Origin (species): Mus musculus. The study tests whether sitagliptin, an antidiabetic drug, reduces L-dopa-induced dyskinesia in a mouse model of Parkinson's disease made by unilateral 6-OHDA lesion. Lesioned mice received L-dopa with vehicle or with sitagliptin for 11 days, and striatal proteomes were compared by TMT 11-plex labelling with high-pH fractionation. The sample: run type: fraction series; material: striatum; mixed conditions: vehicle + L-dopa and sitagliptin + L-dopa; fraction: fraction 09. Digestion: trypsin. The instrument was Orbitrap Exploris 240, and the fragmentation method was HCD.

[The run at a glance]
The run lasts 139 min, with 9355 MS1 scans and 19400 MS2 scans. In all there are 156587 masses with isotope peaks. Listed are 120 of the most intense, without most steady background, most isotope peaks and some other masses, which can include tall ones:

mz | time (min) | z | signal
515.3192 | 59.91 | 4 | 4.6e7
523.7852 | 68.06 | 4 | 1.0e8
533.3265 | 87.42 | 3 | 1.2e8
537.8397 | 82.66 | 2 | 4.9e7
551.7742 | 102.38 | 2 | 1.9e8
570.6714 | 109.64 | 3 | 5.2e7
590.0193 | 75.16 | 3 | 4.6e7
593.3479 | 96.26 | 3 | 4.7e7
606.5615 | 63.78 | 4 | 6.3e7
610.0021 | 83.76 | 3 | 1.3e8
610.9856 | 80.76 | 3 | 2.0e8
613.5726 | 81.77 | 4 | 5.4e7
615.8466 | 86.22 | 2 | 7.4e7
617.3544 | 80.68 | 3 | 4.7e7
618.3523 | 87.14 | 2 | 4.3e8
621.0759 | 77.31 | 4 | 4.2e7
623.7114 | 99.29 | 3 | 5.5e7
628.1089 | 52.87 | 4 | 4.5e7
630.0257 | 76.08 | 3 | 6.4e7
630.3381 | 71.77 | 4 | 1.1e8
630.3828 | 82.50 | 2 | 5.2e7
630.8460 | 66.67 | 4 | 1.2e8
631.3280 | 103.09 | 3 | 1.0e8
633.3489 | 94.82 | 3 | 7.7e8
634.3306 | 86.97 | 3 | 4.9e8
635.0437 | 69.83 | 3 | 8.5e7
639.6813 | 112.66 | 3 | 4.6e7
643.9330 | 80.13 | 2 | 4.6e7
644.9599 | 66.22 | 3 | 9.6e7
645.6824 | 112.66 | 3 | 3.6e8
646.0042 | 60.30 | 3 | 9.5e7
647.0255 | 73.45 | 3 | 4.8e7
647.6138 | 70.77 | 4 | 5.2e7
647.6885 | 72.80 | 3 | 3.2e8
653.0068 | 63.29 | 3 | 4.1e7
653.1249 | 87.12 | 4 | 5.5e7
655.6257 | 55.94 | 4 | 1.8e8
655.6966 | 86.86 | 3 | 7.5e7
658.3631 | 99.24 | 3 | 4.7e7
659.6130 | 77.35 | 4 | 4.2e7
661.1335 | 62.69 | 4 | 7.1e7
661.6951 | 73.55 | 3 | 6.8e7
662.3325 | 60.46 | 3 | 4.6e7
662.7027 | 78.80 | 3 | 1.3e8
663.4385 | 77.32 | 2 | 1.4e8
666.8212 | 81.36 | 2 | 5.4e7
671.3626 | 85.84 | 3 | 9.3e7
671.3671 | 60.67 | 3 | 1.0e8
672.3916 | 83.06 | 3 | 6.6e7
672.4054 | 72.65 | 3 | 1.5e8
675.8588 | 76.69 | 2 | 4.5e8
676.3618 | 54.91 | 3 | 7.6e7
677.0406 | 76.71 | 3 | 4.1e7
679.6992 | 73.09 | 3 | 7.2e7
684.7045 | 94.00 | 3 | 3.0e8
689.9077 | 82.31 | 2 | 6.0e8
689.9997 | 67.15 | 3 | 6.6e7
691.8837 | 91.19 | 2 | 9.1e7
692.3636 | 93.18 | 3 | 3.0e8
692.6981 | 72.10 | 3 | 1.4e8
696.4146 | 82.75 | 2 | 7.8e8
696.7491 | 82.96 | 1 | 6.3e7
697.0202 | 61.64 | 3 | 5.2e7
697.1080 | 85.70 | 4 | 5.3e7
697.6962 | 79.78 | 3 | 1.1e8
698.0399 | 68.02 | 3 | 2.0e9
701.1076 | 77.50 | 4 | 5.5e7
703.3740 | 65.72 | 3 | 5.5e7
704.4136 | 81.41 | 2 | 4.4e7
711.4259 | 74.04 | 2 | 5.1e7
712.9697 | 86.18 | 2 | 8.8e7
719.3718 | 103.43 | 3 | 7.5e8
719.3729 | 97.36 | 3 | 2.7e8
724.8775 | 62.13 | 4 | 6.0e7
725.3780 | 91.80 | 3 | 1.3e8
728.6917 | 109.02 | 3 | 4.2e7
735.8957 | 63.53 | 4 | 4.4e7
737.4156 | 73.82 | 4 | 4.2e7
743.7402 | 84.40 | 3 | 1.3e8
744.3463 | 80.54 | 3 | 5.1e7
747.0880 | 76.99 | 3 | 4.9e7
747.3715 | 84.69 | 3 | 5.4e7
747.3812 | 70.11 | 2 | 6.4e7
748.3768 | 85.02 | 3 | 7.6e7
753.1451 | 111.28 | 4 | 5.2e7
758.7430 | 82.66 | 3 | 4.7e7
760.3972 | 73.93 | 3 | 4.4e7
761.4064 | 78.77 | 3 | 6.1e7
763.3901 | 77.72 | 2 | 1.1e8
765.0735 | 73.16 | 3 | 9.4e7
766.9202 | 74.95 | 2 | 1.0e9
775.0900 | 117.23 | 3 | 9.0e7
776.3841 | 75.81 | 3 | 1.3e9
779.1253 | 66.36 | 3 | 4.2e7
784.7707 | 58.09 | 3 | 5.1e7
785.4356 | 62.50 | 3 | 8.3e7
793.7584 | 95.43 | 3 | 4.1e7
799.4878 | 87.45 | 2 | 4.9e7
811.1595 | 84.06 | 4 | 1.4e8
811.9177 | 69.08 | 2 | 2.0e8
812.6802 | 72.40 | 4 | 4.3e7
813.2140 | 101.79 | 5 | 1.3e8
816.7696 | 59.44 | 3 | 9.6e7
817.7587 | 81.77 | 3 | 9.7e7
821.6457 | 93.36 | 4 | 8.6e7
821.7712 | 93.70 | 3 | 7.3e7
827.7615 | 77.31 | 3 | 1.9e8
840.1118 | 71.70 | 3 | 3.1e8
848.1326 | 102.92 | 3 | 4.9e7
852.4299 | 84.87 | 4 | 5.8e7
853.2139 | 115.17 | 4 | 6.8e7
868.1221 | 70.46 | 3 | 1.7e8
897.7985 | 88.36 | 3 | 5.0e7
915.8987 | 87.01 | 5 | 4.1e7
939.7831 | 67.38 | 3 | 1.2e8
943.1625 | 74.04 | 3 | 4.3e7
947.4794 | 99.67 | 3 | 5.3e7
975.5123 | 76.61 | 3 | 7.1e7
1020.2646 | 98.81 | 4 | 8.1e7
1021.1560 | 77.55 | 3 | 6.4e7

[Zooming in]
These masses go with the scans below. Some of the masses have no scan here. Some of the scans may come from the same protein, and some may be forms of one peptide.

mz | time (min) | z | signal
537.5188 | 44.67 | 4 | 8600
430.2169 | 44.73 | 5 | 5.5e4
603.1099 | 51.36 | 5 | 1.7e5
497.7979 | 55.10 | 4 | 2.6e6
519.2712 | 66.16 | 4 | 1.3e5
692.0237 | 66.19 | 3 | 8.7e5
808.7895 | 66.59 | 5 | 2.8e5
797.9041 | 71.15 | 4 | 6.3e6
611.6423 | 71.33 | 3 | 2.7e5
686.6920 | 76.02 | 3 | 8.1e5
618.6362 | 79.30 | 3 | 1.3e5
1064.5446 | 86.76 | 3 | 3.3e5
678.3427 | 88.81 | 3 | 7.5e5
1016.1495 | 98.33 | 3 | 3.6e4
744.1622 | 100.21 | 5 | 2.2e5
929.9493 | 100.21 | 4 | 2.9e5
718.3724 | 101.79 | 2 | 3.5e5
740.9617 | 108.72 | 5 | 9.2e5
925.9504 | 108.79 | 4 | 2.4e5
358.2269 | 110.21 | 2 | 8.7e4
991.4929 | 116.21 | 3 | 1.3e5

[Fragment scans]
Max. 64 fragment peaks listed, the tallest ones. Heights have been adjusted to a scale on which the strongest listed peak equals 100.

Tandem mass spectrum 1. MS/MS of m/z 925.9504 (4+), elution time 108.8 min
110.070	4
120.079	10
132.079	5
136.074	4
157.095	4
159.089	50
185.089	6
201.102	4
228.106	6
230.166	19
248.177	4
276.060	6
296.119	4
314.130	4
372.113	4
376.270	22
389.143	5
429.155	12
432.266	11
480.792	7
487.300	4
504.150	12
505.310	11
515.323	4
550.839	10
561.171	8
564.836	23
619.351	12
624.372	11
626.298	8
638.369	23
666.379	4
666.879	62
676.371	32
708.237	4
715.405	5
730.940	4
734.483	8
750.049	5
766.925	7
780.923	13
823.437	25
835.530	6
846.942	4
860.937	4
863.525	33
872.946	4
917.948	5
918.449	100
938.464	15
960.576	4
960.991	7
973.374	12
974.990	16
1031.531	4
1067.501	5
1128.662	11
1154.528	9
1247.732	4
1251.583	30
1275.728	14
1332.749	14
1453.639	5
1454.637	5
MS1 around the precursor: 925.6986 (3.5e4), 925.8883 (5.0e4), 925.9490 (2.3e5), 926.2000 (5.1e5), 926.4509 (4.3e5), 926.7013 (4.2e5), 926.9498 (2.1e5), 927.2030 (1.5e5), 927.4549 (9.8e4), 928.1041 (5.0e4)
Match: [+229.1629]-FK[+229.1629]EPPAFGPMC[+57.0215]DLLWSDPSEDFGNEK[+229.1629]
Confidence: confident, 99%
Identified fragments:
| m/z | ion |
|---|---|
| 120.079 | F immonium |
| 157.095 | internal-PS-CO |
| 159.089 | W immonium |
| 185.089 | internal-PS |
| 230.166 | cleaved tag |
| 276.060 | internal-C[+57.0215]D |
| 296.119 | internal-PSE-H2O |
| 314.130 | internal-PSE |
| 376.270 | y1 |
| 389.143 | internal-C[+57.0215]DL |
| 429.155 | internal-DPSE |
| 432.266 | b3 2+ |
| 480.792 | b4 2+ |
| 487.300 | y2-H2O |
| 504.150 | internal-PMC[+57.0215]D |
| 505.310 | y2 |
| 564.836 | b6 2+ |
| 619.351 | y3 |
| 626.298 | y9 2+ |
| 638.369 | b7 2+ |
| 666.879 | b8 2+ |
| 676.371 | y4 |
| 715.405 | b9 2+ |
| 734.483 | b2 |
| 780.923 | b10 2+ |
| 823.437 | y5 |
| 835.530 | a3 |
| 860.937 | b11 2+ |
| 863.525 | b3 |
| 918.449 | b12 2+ |
| 938.464 | y6 |
| 960.576 | b4 |
| 974.990 | b13 2+ |
| 1031.531 | b14 2+ |
| 1067.501 | y7 |
| 1128.662 | b6 |
| 1154.528 | y8 |
| 1247.732 | a7 |
| 1251.583 | y9 |
| 1275.728 | b7 |
| 1332.749 | b8 |
| 1453.639 | y11 |
| 1454.637 | y11 isotope |

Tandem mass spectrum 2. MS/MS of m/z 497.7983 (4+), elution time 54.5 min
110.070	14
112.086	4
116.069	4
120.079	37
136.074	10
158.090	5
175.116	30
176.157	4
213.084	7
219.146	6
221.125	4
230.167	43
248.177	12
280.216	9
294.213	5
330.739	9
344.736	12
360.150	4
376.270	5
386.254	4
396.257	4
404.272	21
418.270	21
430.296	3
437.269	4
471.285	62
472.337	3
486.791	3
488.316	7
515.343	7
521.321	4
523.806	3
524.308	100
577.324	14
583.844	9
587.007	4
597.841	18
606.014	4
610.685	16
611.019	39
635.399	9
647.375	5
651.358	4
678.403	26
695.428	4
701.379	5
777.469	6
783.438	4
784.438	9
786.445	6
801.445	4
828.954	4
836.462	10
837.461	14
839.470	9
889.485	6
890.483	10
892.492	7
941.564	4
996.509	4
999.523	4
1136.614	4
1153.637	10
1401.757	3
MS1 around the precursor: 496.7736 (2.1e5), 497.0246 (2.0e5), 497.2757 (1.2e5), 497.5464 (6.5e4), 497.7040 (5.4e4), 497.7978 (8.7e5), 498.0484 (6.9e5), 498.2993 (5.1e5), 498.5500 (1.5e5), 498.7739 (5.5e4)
Match: [+229.1629]-K[+229.1629]TFPDFVYK[+229.1629]R
Confidence: confident, 99%
Identified fragments:
| m/z | ion |
|---|---|
| 112.086 | R-NH3 immonium |
| 120.079 | F immonium |
| 136.074 | Y immonium |
| 158.090 | y1-NH3 |
| 175.116 | y1 |
| 213.084 | internal-PD |
| 230.167 | cleaved tag |
| 294.213 | b1 2+ |
| 344.736 | b2 2+ |
| 360.150 | internal-FPD |
| 418.270 | b3 2+ |
| 471.285 | y5 2+ |
| 515.343 | y2-NH3 |
| 521.321 | internal-YK[+229.1629] |
| 524.308 | b5 2+ |
| 577.324 | y7 2+ |
| 597.841 | b6 2+ |
| 647.375 | b7 2+ |
| 678.403 | y3-NH3 |
| 695.428 | y3 |
| 701.379 | y9 2+ |
| 777.469 | y4-NH3 |
| 941.564 | y5 |
| 1136.614 | y7-NH3 |
| 1153.637 | y7 |
| 1401.757 | y9 |

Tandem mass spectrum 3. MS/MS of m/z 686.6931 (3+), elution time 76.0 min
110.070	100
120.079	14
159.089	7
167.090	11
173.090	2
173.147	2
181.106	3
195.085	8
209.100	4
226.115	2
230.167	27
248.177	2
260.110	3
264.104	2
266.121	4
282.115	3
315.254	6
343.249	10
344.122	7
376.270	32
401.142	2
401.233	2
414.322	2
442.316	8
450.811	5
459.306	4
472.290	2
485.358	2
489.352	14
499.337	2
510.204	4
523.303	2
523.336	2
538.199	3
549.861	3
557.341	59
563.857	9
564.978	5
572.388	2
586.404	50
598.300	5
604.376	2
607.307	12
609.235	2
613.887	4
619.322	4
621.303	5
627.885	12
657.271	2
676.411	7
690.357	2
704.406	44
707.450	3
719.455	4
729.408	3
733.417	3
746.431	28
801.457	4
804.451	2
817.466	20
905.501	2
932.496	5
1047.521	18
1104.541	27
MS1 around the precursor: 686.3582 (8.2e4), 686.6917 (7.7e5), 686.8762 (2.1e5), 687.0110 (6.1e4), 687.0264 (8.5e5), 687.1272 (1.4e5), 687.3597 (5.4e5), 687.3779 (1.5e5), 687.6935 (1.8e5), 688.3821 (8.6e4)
Match: [+229.1629]-LVDFPMDGHAC[+57.0215]PLK[+229.1629]
Confidence: confident, 99%
Identified fragments:
| m/z | ion |
|---|---|
| 110.070 | H immonium |
| 120.079 | F immonium |
| 167.090 | internal-GH-CO |
| 181.106 | internal-HA-CO |
| 195.085 | internal-GH |
| 209.100 | internal-HA |
| 230.167 | cleaved tag |
| 266.121 | internal-GHA |
| 315.254 | a1 |
| 343.249 | b1 |
| 344.122 | internal-PMD |
| 376.270 | y1 |
| 401.142 | internal-PMDG |
| 414.322 | a2 |
| 442.316 | b2 |
| 489.352 | y2 |
| 538.199 | internal-PMDGH |
| 557.341 | b3 |
| 586.404 | y3 |
| 609.235 | internal-PMDGHA |
| 621.303 | b9 2+ |
| 676.411 | a4 |
| 704.406 | b4 |
| 729.408 | y4-NH3 |
| 746.431 | y4 |
| 801.457 | b5 |
| 817.466 | y5 |
| 932.496 | b6 |
| 1047.521 | b7 |
| 1104.541 | b8 |

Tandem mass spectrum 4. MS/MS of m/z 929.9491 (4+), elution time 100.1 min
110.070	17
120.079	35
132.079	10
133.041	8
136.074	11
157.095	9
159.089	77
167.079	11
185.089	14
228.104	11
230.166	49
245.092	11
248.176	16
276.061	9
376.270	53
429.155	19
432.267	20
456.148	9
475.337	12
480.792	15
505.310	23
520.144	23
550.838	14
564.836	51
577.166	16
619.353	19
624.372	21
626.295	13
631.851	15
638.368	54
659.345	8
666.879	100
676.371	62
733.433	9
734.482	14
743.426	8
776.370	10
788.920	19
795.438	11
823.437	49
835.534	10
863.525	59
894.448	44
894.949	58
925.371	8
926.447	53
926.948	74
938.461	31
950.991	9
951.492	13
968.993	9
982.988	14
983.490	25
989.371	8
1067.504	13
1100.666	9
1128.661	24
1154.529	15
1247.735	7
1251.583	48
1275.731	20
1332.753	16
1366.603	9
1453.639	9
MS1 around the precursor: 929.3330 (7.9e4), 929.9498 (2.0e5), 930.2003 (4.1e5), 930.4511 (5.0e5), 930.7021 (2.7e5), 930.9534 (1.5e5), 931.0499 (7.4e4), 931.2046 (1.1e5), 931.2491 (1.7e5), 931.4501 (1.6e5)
Against scan 1, this peptide measures about 15.99 Da heavier. Shared peaks include scan 1's y4, y5, y6, y7, y8, y9, y9 2+ and y11. Shifted by that mass, divided by the ion's charge: scan 1's b10 2+ to 788.920, b12 2+ to 926.447, b13 2+ to 982.988.
Match: [+229.1629]-FK[+229.1629]EPPAFGPM[+15.9949]C[+57.0215]DLLWSDPSEDFGNEK[+229.1629]
Confidence: confident, 99%
Identified fragments:
| m/z | ion |
|---|---|
| 120.079 | F immonium |
| 133.041 | C(cam) immonium |
| 157.095 | internal-PS-CO |
| 159.089 | W immonium |
| 167.079 | internal-PS-H2O |
| 185.089 | internal-PS |
| 230.166 | cleaved tag |
| 245.092 | internal-PM[+15.9949] |
| 276.061 | internal-C[+57.0215]D |
| 376.270 | y1 |
| 429.155 | internal-DPSE |
| 432.267 | b3 2+ |
| 480.792 | b4 2+ |
| 505.310 | y2 |
| 520.144 | internal-PM[+15.9949]C[+57.0215]D |
| 564.836 | b6 2+ |
| 619.353 | y3 |
| 626.295 | y9 2+ |
| 638.368 | b7 2+ |
| 659.345 | y4-NH3 |
| 666.879 | b8 2+ |
| 676.371 | y4 |
| 734.482 | b2 |
| 788.920 | b10 2+ |
| 823.437 | y5 |
| 835.534 | a3 |
| 863.525 | b3 |
| 926.447 | b12 2+ |
| 926.948 | b12 2+ isotope |
| 938.461 | y6 |
| 982.988 | b13 2+ |
| 983.490 | b13 2+ isotope |
| 1067.504 | y7 |
| 1100.666 | a6 |
| 1128.661 | b6 |
| 1154.529 | y8 |
| 1247.735 | a7 |
| 1251.583 | y9 |
| 1275.731 | b7 |
| 1332.753 | b8 |
| 1366.603 | y10 |
| 1453.639 | y11 |

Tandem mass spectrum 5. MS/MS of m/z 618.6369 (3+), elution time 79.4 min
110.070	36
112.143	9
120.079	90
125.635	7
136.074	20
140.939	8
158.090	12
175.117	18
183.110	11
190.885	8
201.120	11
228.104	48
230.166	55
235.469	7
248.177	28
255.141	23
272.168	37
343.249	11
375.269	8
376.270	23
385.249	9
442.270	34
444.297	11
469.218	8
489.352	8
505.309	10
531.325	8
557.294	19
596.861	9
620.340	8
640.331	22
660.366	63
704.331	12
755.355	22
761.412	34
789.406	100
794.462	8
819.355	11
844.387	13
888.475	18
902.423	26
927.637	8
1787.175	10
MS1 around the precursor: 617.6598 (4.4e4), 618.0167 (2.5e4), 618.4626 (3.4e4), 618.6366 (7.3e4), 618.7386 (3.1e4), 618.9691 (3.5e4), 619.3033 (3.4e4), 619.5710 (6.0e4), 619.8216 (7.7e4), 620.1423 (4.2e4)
Match: [+229.1629]-LTSEEVFDM[+15.9949]DGIPR
Confidence: confident, 99%
Identified fragments:
| m/z | ion |
|---|---|
| 120.079 | F immonium |
| 158.090 | y1-NH3 |
| 175.117 | y1 |
| 230.166 | cleaved tag |
| 255.141 | y2-NH3 |
| 272.168 | y2 |
| 343.249 | b1 |
| 385.249 | y3 |
| 442.270 | y4 |
| 444.297 | b2 |
| 531.325 | b3 |
| 557.294 | y5 |
| 640.331 | y6-CH4SO |
| 660.366 | b4 |
| 704.331 | y6 |
| 755.355 | y7-CH4SO |
| 761.412 | a5 |
| 789.406 | b5 |
| 819.355 | y7 |
| 888.475 | b6 |
| 902.423 | y8-CH4SO |

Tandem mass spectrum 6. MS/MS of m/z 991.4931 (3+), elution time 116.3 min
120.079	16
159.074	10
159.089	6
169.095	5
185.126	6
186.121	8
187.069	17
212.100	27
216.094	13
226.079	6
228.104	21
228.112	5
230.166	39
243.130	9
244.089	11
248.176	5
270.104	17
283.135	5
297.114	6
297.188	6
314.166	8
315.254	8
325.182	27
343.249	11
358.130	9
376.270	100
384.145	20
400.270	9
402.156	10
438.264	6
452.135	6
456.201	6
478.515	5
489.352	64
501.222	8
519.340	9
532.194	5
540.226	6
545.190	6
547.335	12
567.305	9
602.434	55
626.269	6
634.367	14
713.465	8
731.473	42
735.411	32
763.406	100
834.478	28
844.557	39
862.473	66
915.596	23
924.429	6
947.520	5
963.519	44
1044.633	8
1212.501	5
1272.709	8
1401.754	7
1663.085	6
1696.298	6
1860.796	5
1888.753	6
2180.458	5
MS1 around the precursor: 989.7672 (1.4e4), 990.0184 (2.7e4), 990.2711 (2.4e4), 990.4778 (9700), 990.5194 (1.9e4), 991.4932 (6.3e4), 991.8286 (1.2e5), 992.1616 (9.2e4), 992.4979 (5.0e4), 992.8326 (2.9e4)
Match: DATNVGDEGGFAPNILENNEALELLK[+229.1629]
Confidence: fairly confident, 90%
Identified fragments:
| m/z | ion |
|---|---|
| 120.079 | F immonium |
| 159.074 | a2 |
| 169.095 | internal-AP |
| 185.126 | internal-AL |
| 187.069 | b2 |
| 212.100 | internal-PN |
| 216.094 | internal-TN |
| 226.079 | internal-EN-H2O |
| 230.166 | cleaved tag |
| 243.130 | internal-LE |
| 244.089 | internal-EN |
| 270.104 | b3-H2O |
| 283.135 | internal-APN |
| 314.166 | internal-EAL |
| 325.182 | internal-PNI |
| 358.130 | internal-ENN |
| 376.270 | y1 |
| 384.145 | b4-H2O |
| 402.156 | b4 |
| 438.264 | internal-PNIL |
| 489.352 | y2 |
| 501.222 | b5 |
| 567.305 | internal-PNILE |
| 602.434 | y3 |
| 713.465 | y4-H2O |
| 731.473 | y4 |
| 844.557 | y5 |
| 862.473 | y13-H2O 2+ |
| 915.596 | y6 |
| 1044.633 | y7 |
| 1272.709 | y9 |
| 1401.754 | y10 |

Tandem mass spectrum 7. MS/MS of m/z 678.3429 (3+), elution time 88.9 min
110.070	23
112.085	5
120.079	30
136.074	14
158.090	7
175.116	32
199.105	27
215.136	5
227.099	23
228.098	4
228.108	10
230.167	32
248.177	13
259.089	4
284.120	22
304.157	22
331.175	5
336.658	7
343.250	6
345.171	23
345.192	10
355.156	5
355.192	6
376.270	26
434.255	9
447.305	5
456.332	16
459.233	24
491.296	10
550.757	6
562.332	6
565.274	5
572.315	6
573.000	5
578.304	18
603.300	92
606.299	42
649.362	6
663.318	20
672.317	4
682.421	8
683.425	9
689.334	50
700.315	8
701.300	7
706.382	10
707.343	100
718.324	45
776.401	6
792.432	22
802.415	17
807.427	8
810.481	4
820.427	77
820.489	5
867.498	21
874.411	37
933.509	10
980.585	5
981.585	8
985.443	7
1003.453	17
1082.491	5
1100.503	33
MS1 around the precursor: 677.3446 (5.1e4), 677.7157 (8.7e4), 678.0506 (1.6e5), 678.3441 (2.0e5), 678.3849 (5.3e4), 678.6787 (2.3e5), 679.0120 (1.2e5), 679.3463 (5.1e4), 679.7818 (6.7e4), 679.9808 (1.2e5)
Match: [+229.1629]-DNFTLIPEGVN[+0.9840]GIEER
Confidence: confident, 99%
Identified fragments:
| m/z | ion |
|---|---|
| 112.085 | R-NH3 immonium |
| 120.079 | F immonium |
| 158.090 | y1-NH3 |
| 175.116 | y1 |
| 199.105 | internal-PE-CO |
| 215.136 | internal-TL |
| 227.099 | internal-PE |
| 230.167 | cleaved tag |
| 259.089 | internal-EE |
| 284.120 | internal-PEG |
| 304.157 | y2 |
| 345.192 | b1 |
| 459.233 | b2 |
| 550.757 | y10 2+ |
| 578.304 | a3 |
| 603.300 | y5 |
| 606.299 | b3 |
| 689.334 | b4-H2O |
| 700.315 | y6-H2O |
| 701.300 | y6-NH3 |
| 707.343 | b4 |
| 718.324 | y6 |
| 792.432 | a5 |
| 802.415 | b5-H2O |
| 820.427 | b5 |
| 874.411 | y8 |
| 933.509 | b6 |
| 985.443 | y9-H2O |
| 1003.453 | y9 |
| 1082.491 | y10-H2O |
| 1100.503 | y10 |

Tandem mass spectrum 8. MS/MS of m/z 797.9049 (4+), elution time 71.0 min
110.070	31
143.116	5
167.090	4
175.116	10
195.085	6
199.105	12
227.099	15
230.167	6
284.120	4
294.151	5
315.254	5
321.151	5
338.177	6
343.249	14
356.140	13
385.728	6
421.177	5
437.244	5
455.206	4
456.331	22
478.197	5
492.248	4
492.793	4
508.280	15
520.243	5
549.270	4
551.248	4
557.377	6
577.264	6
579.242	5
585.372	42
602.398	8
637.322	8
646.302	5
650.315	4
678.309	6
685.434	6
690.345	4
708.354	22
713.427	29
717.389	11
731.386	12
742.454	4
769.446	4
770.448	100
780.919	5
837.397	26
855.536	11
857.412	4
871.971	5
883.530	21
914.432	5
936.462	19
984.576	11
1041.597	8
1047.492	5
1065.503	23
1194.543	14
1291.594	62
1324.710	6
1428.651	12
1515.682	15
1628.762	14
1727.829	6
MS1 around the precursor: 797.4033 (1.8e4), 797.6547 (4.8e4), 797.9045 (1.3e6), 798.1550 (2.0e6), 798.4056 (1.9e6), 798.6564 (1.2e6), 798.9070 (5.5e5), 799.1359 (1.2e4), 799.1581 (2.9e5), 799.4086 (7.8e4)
Match: [+229.1629]-LLEQGITGPEGHVLSHPEEVEAEAVYR
Confidence: confident, 99%
Identified fragments:
| m/z | ion |
|---|---|
| 110.070 | H immonium |
| 167.090 | internal-GH-CO |
| 175.116 | y1 |
| 195.085 | internal-GH |
| 199.105 | internal-PE-CO |
| 227.099 | internal-PE |
| 230.167 | cleaved tag |
| 284.120 | internal-GPE |
| 294.151 | internal-GHV |
| 315.254 | a1 |
| 321.151 | y2-NH3 |
| 338.177 | y2 |
| 343.249 | b1 |
| 356.140 | internal-PEE |
| 421.177 | internal-PEGH |
| 437.244 | y3 |
| 455.206 | internal-PEEV |
| 456.331 | b2 |
| 508.280 | y4 |
| 520.243 | internal-PEGHV |
| 557.377 | a3 |
| 585.372 | b3 |
| 637.322 | y5 |
| 646.302 | y11 2+ |
| 685.434 | a4 |
| 690.345 | y6-H2O |
| 708.354 | y6 |
| 713.427 | b4 |
| 731.386 | b12 2+ |
| 742.454 | a5 |
| 770.448 | b5 |
| 780.919 | b13 2+ |
| 837.397 | y7 |
| 855.536 | a6 |
| 871.971 | b15-H2O 2+ |
| 883.530 | b6 |
| 936.462 | y8 |
| 984.576 | b7 |
| 1041.597 | b8 |
| 1047.492 | y9-H2O |
| 1065.503 | y9 |
| 1194.543 | y10 |
| 1291.594 | y11 |
| 1324.710 | b11 |
| 1428.651 | y12 |
| 1515.682 | y13 |
| 1628.762 | y14 |
| 1727.829 | y15 |

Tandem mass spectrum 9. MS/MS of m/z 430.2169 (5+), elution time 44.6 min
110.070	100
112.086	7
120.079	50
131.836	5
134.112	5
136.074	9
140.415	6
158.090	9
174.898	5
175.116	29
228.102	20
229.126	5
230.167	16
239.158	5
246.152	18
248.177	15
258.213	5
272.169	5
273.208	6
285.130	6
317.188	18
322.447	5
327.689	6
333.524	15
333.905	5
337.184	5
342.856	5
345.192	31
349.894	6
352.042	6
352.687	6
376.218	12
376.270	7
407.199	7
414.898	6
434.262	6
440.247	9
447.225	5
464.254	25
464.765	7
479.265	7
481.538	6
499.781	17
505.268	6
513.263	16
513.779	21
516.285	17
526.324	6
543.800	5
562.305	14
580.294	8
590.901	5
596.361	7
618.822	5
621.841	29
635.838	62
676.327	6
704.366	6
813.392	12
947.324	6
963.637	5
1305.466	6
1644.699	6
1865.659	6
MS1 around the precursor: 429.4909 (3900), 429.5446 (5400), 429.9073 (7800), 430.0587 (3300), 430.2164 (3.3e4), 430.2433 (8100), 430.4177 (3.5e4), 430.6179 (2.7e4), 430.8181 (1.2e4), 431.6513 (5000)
Match: [+229.1629]-DLHRQFPFHEM[+15.9949]FAAR
Confidence: confident, 99%
Identified fragments:
| m/z | ion |
|---|---|
| 110.070 | H immonium |
| 112.086 | R-NH3 immonium |
| 120.079 | F immonium |
| 158.090 | y1-NH3 |
| 175.116 | y1 |
| 229.126 | y2-NH3 |
| 230.167 | cleaved tag |
| 246.152 | y2 |
| 285.130 | internal-FH |
| 317.188 | y3 |
| 342.856 | b6 3+ |
| 345.192 | b1 |
| 376.218 | b4 2+ |
| 440.247 | b5 2+ |
| 447.225 | y4-NH3 |
| 464.254 | y4 |
| 505.268 | b6-NH3 2+ |
| 513.779 | b6 2+ |
| 562.305 | b7 2+ |
| 635.838 | b8 2+ |
| 676.327 | y6-CH4SO |
| 704.366 | b9 2+ |
| 813.392 | y7-CH4SO |

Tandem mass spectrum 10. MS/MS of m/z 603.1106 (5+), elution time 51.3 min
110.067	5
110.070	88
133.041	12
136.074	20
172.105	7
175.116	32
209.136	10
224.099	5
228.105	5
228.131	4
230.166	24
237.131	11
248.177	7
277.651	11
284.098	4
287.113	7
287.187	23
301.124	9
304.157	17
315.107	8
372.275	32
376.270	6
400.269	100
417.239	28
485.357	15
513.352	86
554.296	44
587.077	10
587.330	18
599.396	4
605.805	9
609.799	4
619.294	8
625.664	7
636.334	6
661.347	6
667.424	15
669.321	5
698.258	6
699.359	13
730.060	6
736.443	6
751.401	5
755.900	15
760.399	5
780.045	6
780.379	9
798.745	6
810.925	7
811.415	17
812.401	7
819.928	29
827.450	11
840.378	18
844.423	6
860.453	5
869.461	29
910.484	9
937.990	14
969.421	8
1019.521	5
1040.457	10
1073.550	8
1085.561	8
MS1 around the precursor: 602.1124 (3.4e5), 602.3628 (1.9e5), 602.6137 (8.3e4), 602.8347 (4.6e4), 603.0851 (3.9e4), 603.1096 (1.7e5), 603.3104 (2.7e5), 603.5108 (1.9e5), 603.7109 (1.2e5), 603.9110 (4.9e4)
Match: [+229.1629]-GLLPGC[+57.0215]M[+15.9949]YHVQLK[+229.1629]AEGNDHIER
Confidence: confident, 99%
Identified fragments:
| m/z | ion |
|---|---|
| 110.070 | H immonium |
| 133.041 | C(cam) immonium |
| 136.074 | Y immonium |
| 175.116 | y1 |
| 209.136 | internal-HV-CO |
| 228.131 | internal-VQ |
| 230.166 | cleaved tag |
| 237.131 | internal-HV |
| 277.651 | y4 2+ |
| 287.187 | b1 |
| 301.124 | internal-YH |
| 304.157 | y2 |
| 315.107 | internal-PGC[+57.0215] |
| 372.275 | a2 |
| 400.269 | b2 |
| 417.239 | y3 |
| 485.357 | a3 |
| 513.352 | b3 |
| 554.296 | y4 |
| 599.396 | internal-QLK[+229.1629] |
| 625.664 | y14 3+ |
| 667.424 | b5 |
| 669.321 | y5 |
| 699.359 | y10 2+ |
| 755.900 | y11 2+ |
| 810.925 | y12-H2O 2+ |
| 811.415 | y12-NH3 2+ |
| 819.928 | y12 2+ |
| 827.450 | b6 |
| 840.378 | y7 |
| 860.453 | y13-H2O 2+ |
| 869.461 | y13 2+ |
| 910.484 | b7-CH4SO |
| 937.990 | y14 2+ |
| 969.421 | y8 |
| 1019.521 | y15 2+ |
| 1040.457 | y9 |
| 1073.550 | b8-CH4SO |

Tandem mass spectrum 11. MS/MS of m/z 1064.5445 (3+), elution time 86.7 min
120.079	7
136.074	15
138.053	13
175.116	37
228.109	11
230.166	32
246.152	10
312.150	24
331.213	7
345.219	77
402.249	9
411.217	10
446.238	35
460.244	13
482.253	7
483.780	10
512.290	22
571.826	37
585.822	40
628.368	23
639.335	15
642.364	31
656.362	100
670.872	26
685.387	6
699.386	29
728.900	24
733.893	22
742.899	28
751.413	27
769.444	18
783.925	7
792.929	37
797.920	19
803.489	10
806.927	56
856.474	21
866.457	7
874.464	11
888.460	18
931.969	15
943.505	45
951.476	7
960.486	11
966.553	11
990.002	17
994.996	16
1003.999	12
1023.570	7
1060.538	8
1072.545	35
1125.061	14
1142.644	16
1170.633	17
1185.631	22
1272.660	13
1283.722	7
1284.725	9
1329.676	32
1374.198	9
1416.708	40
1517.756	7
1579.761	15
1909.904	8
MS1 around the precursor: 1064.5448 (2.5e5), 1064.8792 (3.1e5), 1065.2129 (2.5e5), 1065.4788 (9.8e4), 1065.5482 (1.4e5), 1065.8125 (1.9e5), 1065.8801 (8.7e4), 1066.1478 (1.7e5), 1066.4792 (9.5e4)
Match: [+229.1629]-TDK[+229.1629]YGFLGGSQYSGSLESSIPVDVAR
Confidence: confident, 99%
Identified fragments:
| m/z | ion |
|---|---|
| 120.079 | F immonium |
| 136.074 | Y immonium |
| 175.116 | y1 |
| 230.166 | cleaved tag |
| 246.152 | y2 |
| 312.150 | internal-PVD |
| 331.213 | b1 |
| 345.219 | y3 |
| 402.249 | b3 2+ |
| 411.217 | internal-PVDV |
| 446.238 | b2 |
| 460.244 | y4 |
| 482.253 | internal-PVDVA |
| 483.780 | b4 2+ |
| 512.290 | b5 2+ |
| 585.822 | b6 2+ |
| 639.335 | y6-NH3 |
| 642.364 | b7 2+ |
| 656.362 | y6 |
| 670.872 | b8 2+ |
| 699.386 | b9 2+ |
| 733.893 | b10-H2O 2+ |
| 742.899 | b10 2+ |
| 769.444 | y7 |
| 797.920 | b11-H2O 2+ |
| 803.489 | b3 |
| 806.927 | b11 2+ |
| 856.474 | y8 |
| 888.460 | b12 2+ |
| 931.969 | b13 2+ |
| 943.505 | y9 |
| 951.476 | b14-H2O 2+ |
| 960.486 | b14 2+ |
| 966.553 | b4 |
| 994.996 | b15-H2O 2+ |
| 1003.999 | b15 2+ |
| 1023.570 | b5 |
| 1060.538 | b16 2+ |
| 1072.545 | y10 |
| 1125.061 | b17 2+ |
| 1142.644 | a6 |
| 1170.633 | b6 |
| 1185.631 | y11 |
| 1272.660 | y12 |
| 1283.722 | b7 |
| 1284.725 | b7 isotope |
| 1329.676 | y13 |
| 1416.708 | y14 |
| 1579.761 | y15 |

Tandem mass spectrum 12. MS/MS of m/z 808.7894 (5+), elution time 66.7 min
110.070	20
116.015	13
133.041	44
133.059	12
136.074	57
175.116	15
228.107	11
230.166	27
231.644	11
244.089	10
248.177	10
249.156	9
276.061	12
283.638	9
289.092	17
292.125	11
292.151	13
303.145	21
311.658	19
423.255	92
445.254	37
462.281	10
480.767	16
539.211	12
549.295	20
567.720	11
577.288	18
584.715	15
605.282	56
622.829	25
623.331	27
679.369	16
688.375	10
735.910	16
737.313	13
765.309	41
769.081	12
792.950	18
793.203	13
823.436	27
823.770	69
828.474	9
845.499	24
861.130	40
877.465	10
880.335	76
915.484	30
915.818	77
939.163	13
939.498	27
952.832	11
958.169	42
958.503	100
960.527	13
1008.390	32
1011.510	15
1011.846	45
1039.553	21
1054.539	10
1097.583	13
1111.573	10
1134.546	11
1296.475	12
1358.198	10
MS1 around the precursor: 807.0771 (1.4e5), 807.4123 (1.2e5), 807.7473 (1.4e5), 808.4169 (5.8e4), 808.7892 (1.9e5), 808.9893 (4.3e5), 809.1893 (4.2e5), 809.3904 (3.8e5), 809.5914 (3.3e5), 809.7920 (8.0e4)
Match: [+229.1629]-TNC[+57.0215]C[+57.0215]DQC[+57.0215]GAYIYARPGGLGPELLFHDGQQK[+229.1629]R
Confidence: confident, 99%
Identified fragments:
| m/z | ion |
|---|---|
| 110.070 | H immonium |
| 133.041 | C(cam) immonium |
| 136.074 | Y immonium |
| 175.116 | y1 |
| 230.166 | cleaved tag |
| 244.089 | internal-DQ |
| 276.061 | internal-C[+57.0215]D |
| 289.092 | internal-QC[+57.0215] |
| 292.125 | internal-GAY |
| 423.255 | y5 2+ |
| 445.254 | b2 |
| 480.767 | y6 2+ |
| 549.295 | y7 2+ |
| 577.288 | a3 |
| 605.282 | b3 |
| 622.829 | y8 2+ |
| 623.331 | y8 2+ isotope |
| 679.369 | y9 2+ |
| 735.910 | y10 2+ |
| 737.313 | a4 |
| 765.309 | b4 |
| 769.081 | y19 3+ |
| 823.436 | y20 3+ |
| 823.770 | y20 3+ isotope |
| 828.474 | y5-NH3 |
| 845.499 | y5 |
| 861.130 | y21 3+ |
| 877.465 | y13 2+ |
| 880.335 | b5 |
| 915.484 | y22 3+ |
| 915.818 | y22 3+ isotope |
| 939.163 | y23 3+ |
| 939.498 | y23 3+ isotope |
| 958.169 | y24 3+ |
| 958.503 | y24 3+ isotope |
| 960.527 | y6 |
| 1008.390 | b6 |
| 1011.510 | y25 3+ |
| 1011.846 | y25 3+ isotope |
| 1039.553 | y17 2+ |
| 1097.583 | y7 |
| 1296.475 | b9 |

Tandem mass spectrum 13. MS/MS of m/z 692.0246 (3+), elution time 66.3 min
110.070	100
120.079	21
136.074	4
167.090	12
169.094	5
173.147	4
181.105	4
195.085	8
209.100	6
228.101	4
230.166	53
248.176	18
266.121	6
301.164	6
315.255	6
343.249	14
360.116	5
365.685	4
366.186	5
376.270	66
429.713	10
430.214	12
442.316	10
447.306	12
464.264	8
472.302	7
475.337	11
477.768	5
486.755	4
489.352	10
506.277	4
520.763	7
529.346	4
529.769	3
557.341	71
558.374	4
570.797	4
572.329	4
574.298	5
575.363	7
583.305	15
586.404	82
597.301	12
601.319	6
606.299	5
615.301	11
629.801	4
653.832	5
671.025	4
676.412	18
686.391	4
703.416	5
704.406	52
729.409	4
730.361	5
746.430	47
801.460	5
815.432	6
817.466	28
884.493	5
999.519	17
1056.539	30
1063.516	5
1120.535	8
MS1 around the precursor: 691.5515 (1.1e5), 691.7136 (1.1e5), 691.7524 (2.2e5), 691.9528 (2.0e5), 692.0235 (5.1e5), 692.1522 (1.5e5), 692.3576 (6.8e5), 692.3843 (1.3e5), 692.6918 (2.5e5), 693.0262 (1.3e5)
Against scan 3, this peptide measures about 15.99 Da heavier. Recurring here: that scan's b3, b4, b5, y1, y2, y3, y4 and y5. Shifted by that mass: scan 3's b7 to 1063.516, b8 to 1120.535.
Match: [+229.1629]-LVDFPM[+15.9949]DGHAC[+57.0215]PLK[+229.1629]
Confidence: confident, 99%
Identified fragments:
| m/z | ion |
|---|---|
| 110.070 | H immonium |
| 120.079 | F immonium |
| 167.090 | internal-GH-CO |
| 181.105 | internal-HA-CO |
| 195.085 | internal-GH |
| 209.100 | internal-HA |
| 230.166 | cleaved tag |
| 266.121 | internal-GHA |
| 315.255 | a1 |
| 343.249 | b1 |
| 360.116 | internal-PM[+15.9949]D |
| 376.270 | y1 |
| 442.316 | b2 |
| 477.768 | y6 2+ |
| 489.352 | y2 |
| 506.277 | y7 2+ |
| 529.346 | a3 |
| 557.341 | b3 |
| 586.404 | y3 |
| 676.412 | a4 |
| 686.391 | b4-H2O |
| 704.406 | b4 |
| 729.409 | y4-NH3 |
| 746.430 | y4 |
| 801.460 | b5 |
| 817.466 | y5 |
| 884.493 | b6-CH4SO |
| 999.519 | b7-CH4SO |
| 1056.539 | b8-CH4SO |
| 1063.516 | b7 |
| 1120.535 | b8 |

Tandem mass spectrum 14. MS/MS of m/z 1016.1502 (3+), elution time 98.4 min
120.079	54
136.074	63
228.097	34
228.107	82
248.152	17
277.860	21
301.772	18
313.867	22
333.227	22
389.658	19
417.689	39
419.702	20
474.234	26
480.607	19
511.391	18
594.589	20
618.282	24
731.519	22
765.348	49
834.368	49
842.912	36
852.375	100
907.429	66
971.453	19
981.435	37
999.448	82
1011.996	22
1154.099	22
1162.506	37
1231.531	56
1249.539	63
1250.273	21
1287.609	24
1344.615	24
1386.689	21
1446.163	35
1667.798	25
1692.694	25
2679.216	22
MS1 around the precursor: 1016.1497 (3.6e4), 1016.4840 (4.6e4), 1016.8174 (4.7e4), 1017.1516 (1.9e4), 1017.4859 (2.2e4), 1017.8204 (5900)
Match: [+229.1629]-EDGSFSFYSLPSGGYTVVPFYRGER
Confidence: fairly confident, 90%
Identified fragments:
| m/z | ion |
|---|---|
| 120.079 | F immonium |
| 136.074 | Y immonium |
| 474.234 | b2 |
| 618.282 | b4 |
| 765.348 | b5 |
| 834.368 | b6-H2O |
| 842.912 | y15 2+ |
| 852.375 | b6 |
| 907.429 | y7-NH3 |
| 971.453 | a7 |
| 981.435 | b7-H2O |
| 999.448 | b7 |
| 1162.506 | b8 |
| 1231.531 | b9-H2O |
| 1249.539 | b9 |
| 1344.615 | y24 2+ |
| 1386.689 | y11 |
| 1667.798 | y15-NH3 |

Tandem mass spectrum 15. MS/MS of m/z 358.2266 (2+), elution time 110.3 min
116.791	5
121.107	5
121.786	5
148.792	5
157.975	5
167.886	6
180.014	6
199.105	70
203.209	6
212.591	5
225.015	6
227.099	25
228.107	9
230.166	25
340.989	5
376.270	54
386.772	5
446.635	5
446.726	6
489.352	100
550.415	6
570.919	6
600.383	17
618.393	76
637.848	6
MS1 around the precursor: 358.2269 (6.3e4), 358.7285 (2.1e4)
Match: no confident match

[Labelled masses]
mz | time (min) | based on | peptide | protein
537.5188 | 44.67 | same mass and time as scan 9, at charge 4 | [+229.1629]-DLHRQFPFHEM[+15.9949]FAAR | Tbc1d10b
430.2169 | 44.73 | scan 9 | [+229.1629]-DLHRQFPFHEM[+15.9949]FAAR | Tbc1d10b
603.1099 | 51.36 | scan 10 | [+229.1629]-GLLPGC[+57.0215]M[+15.9949]YHVQLK[+229.1629]AEGNDHIER | Nomo1
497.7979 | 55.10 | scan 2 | [+229.1629]-K[+229.1629]TFPDFVYK[+229.1629]R | Dpysl4
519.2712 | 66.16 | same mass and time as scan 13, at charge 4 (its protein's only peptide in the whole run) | [+229.1629]-LVDFPM[+15.9949]DGHAC[+57.0215]PLK[+229.1629] | Gabra4 (rests on one peptide)
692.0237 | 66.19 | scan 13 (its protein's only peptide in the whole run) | [+229.1629]-LVDFPM[+15.9949]DGHAC[+57.0215]PLK[+229.1629] | Gabra4 (rests on one peptide)
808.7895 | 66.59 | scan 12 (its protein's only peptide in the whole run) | [+229.1629]-TNC[+57.0215]C[+57.0215]DQC[+57.0215]GAYIYARPGGLGPELLFHDGQQK[+229.1629]R | Zmym3 (rests on one peptide)
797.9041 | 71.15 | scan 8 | [+229.1629]-LLEQGITGPEGHVLSHPEEVEAEAVYR | Dpysl4
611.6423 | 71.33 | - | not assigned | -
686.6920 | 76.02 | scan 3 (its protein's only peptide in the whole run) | [+229.1629]-LVDFPMDGHAC[+57.0215]PLK[+229.1629] | Gabra4 (rests on one peptide)
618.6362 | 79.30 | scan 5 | [+229.1629]-LTSEEVFDM[+15.9949]DGIPR | Ppp3cb
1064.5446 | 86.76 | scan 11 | [+229.1629]-TDK[+229.1629]YGFLGGSQYSGSLESSIPVDVAR | Tbc1d10b
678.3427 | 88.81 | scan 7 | [+229.1629]-DNFTLIPEGVN[+0.9840]GIEER | Dpysl4 (or a close relative)
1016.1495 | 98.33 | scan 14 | [+229.1629]-EDGSFSFYSLPSGGYTVVPFYRGER | Nomo1
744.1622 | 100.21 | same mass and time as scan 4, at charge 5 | [+229.1629]-FK[+229.1629]EPPAFGPM[+15.9949]C[+57.0215]DLLWSDPSEDFGNEK[+229.1629] | Ppp3cb
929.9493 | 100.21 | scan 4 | [+229.1629]-FK[+229.1629]EPPAFGPM[+15.9949]C[+57.0215]DLLWSDPSEDFGNEK[+229.1629] | Ppp3cb
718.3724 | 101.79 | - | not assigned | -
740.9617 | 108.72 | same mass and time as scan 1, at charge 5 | [+229.1629]-FK[+229.1629]EPPAFGPMC[+57.0215]DLLWSDPSEDFGNEK[+229.1629] | Ppp3cb
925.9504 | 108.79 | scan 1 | [+229.1629]-FK[+229.1629]EPPAFGPMC[+57.0215]DLLWSDPSEDFGNEK[+229.1629] | Ppp3cb
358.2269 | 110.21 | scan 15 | not assigned | -
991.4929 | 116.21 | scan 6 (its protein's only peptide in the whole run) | DATNVGDEGGFAPNILENNEALELLK[+229.1629] | Eno3 (rests on one peptide)

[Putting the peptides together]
- Scans 1, 4 and 5: 2 peptides of Serine/threonine-protein phosphatase 2B catalytic subunit beta isoform (Ppp3cb, P48453). These scans cover residues 38-51 and 227-252 of its 525 residues.
- Scans 2, 7 and 8: 3 peptides of Dihydropyrimidinase-related protein 4 (Dpysl4, O35098). These scans cover residues 212-238, 346-361 and 472-481 of its 572 residues. 1 of the peptides could also come from a close relative.
- Scans 9 and 11: 2 peptides of TBC1 domain family member 10B (Tbc1d10b, Q8BHL3). These scans cover residues 290-315 and 392-406 of its 798 residues.
- Scans 10 and 14: 2 peptides of BOS complex subunit NOMO1 (Nomo1, Q6GQT9). These scans cover residues 267-291 and 999-1020 of its 1214 residues.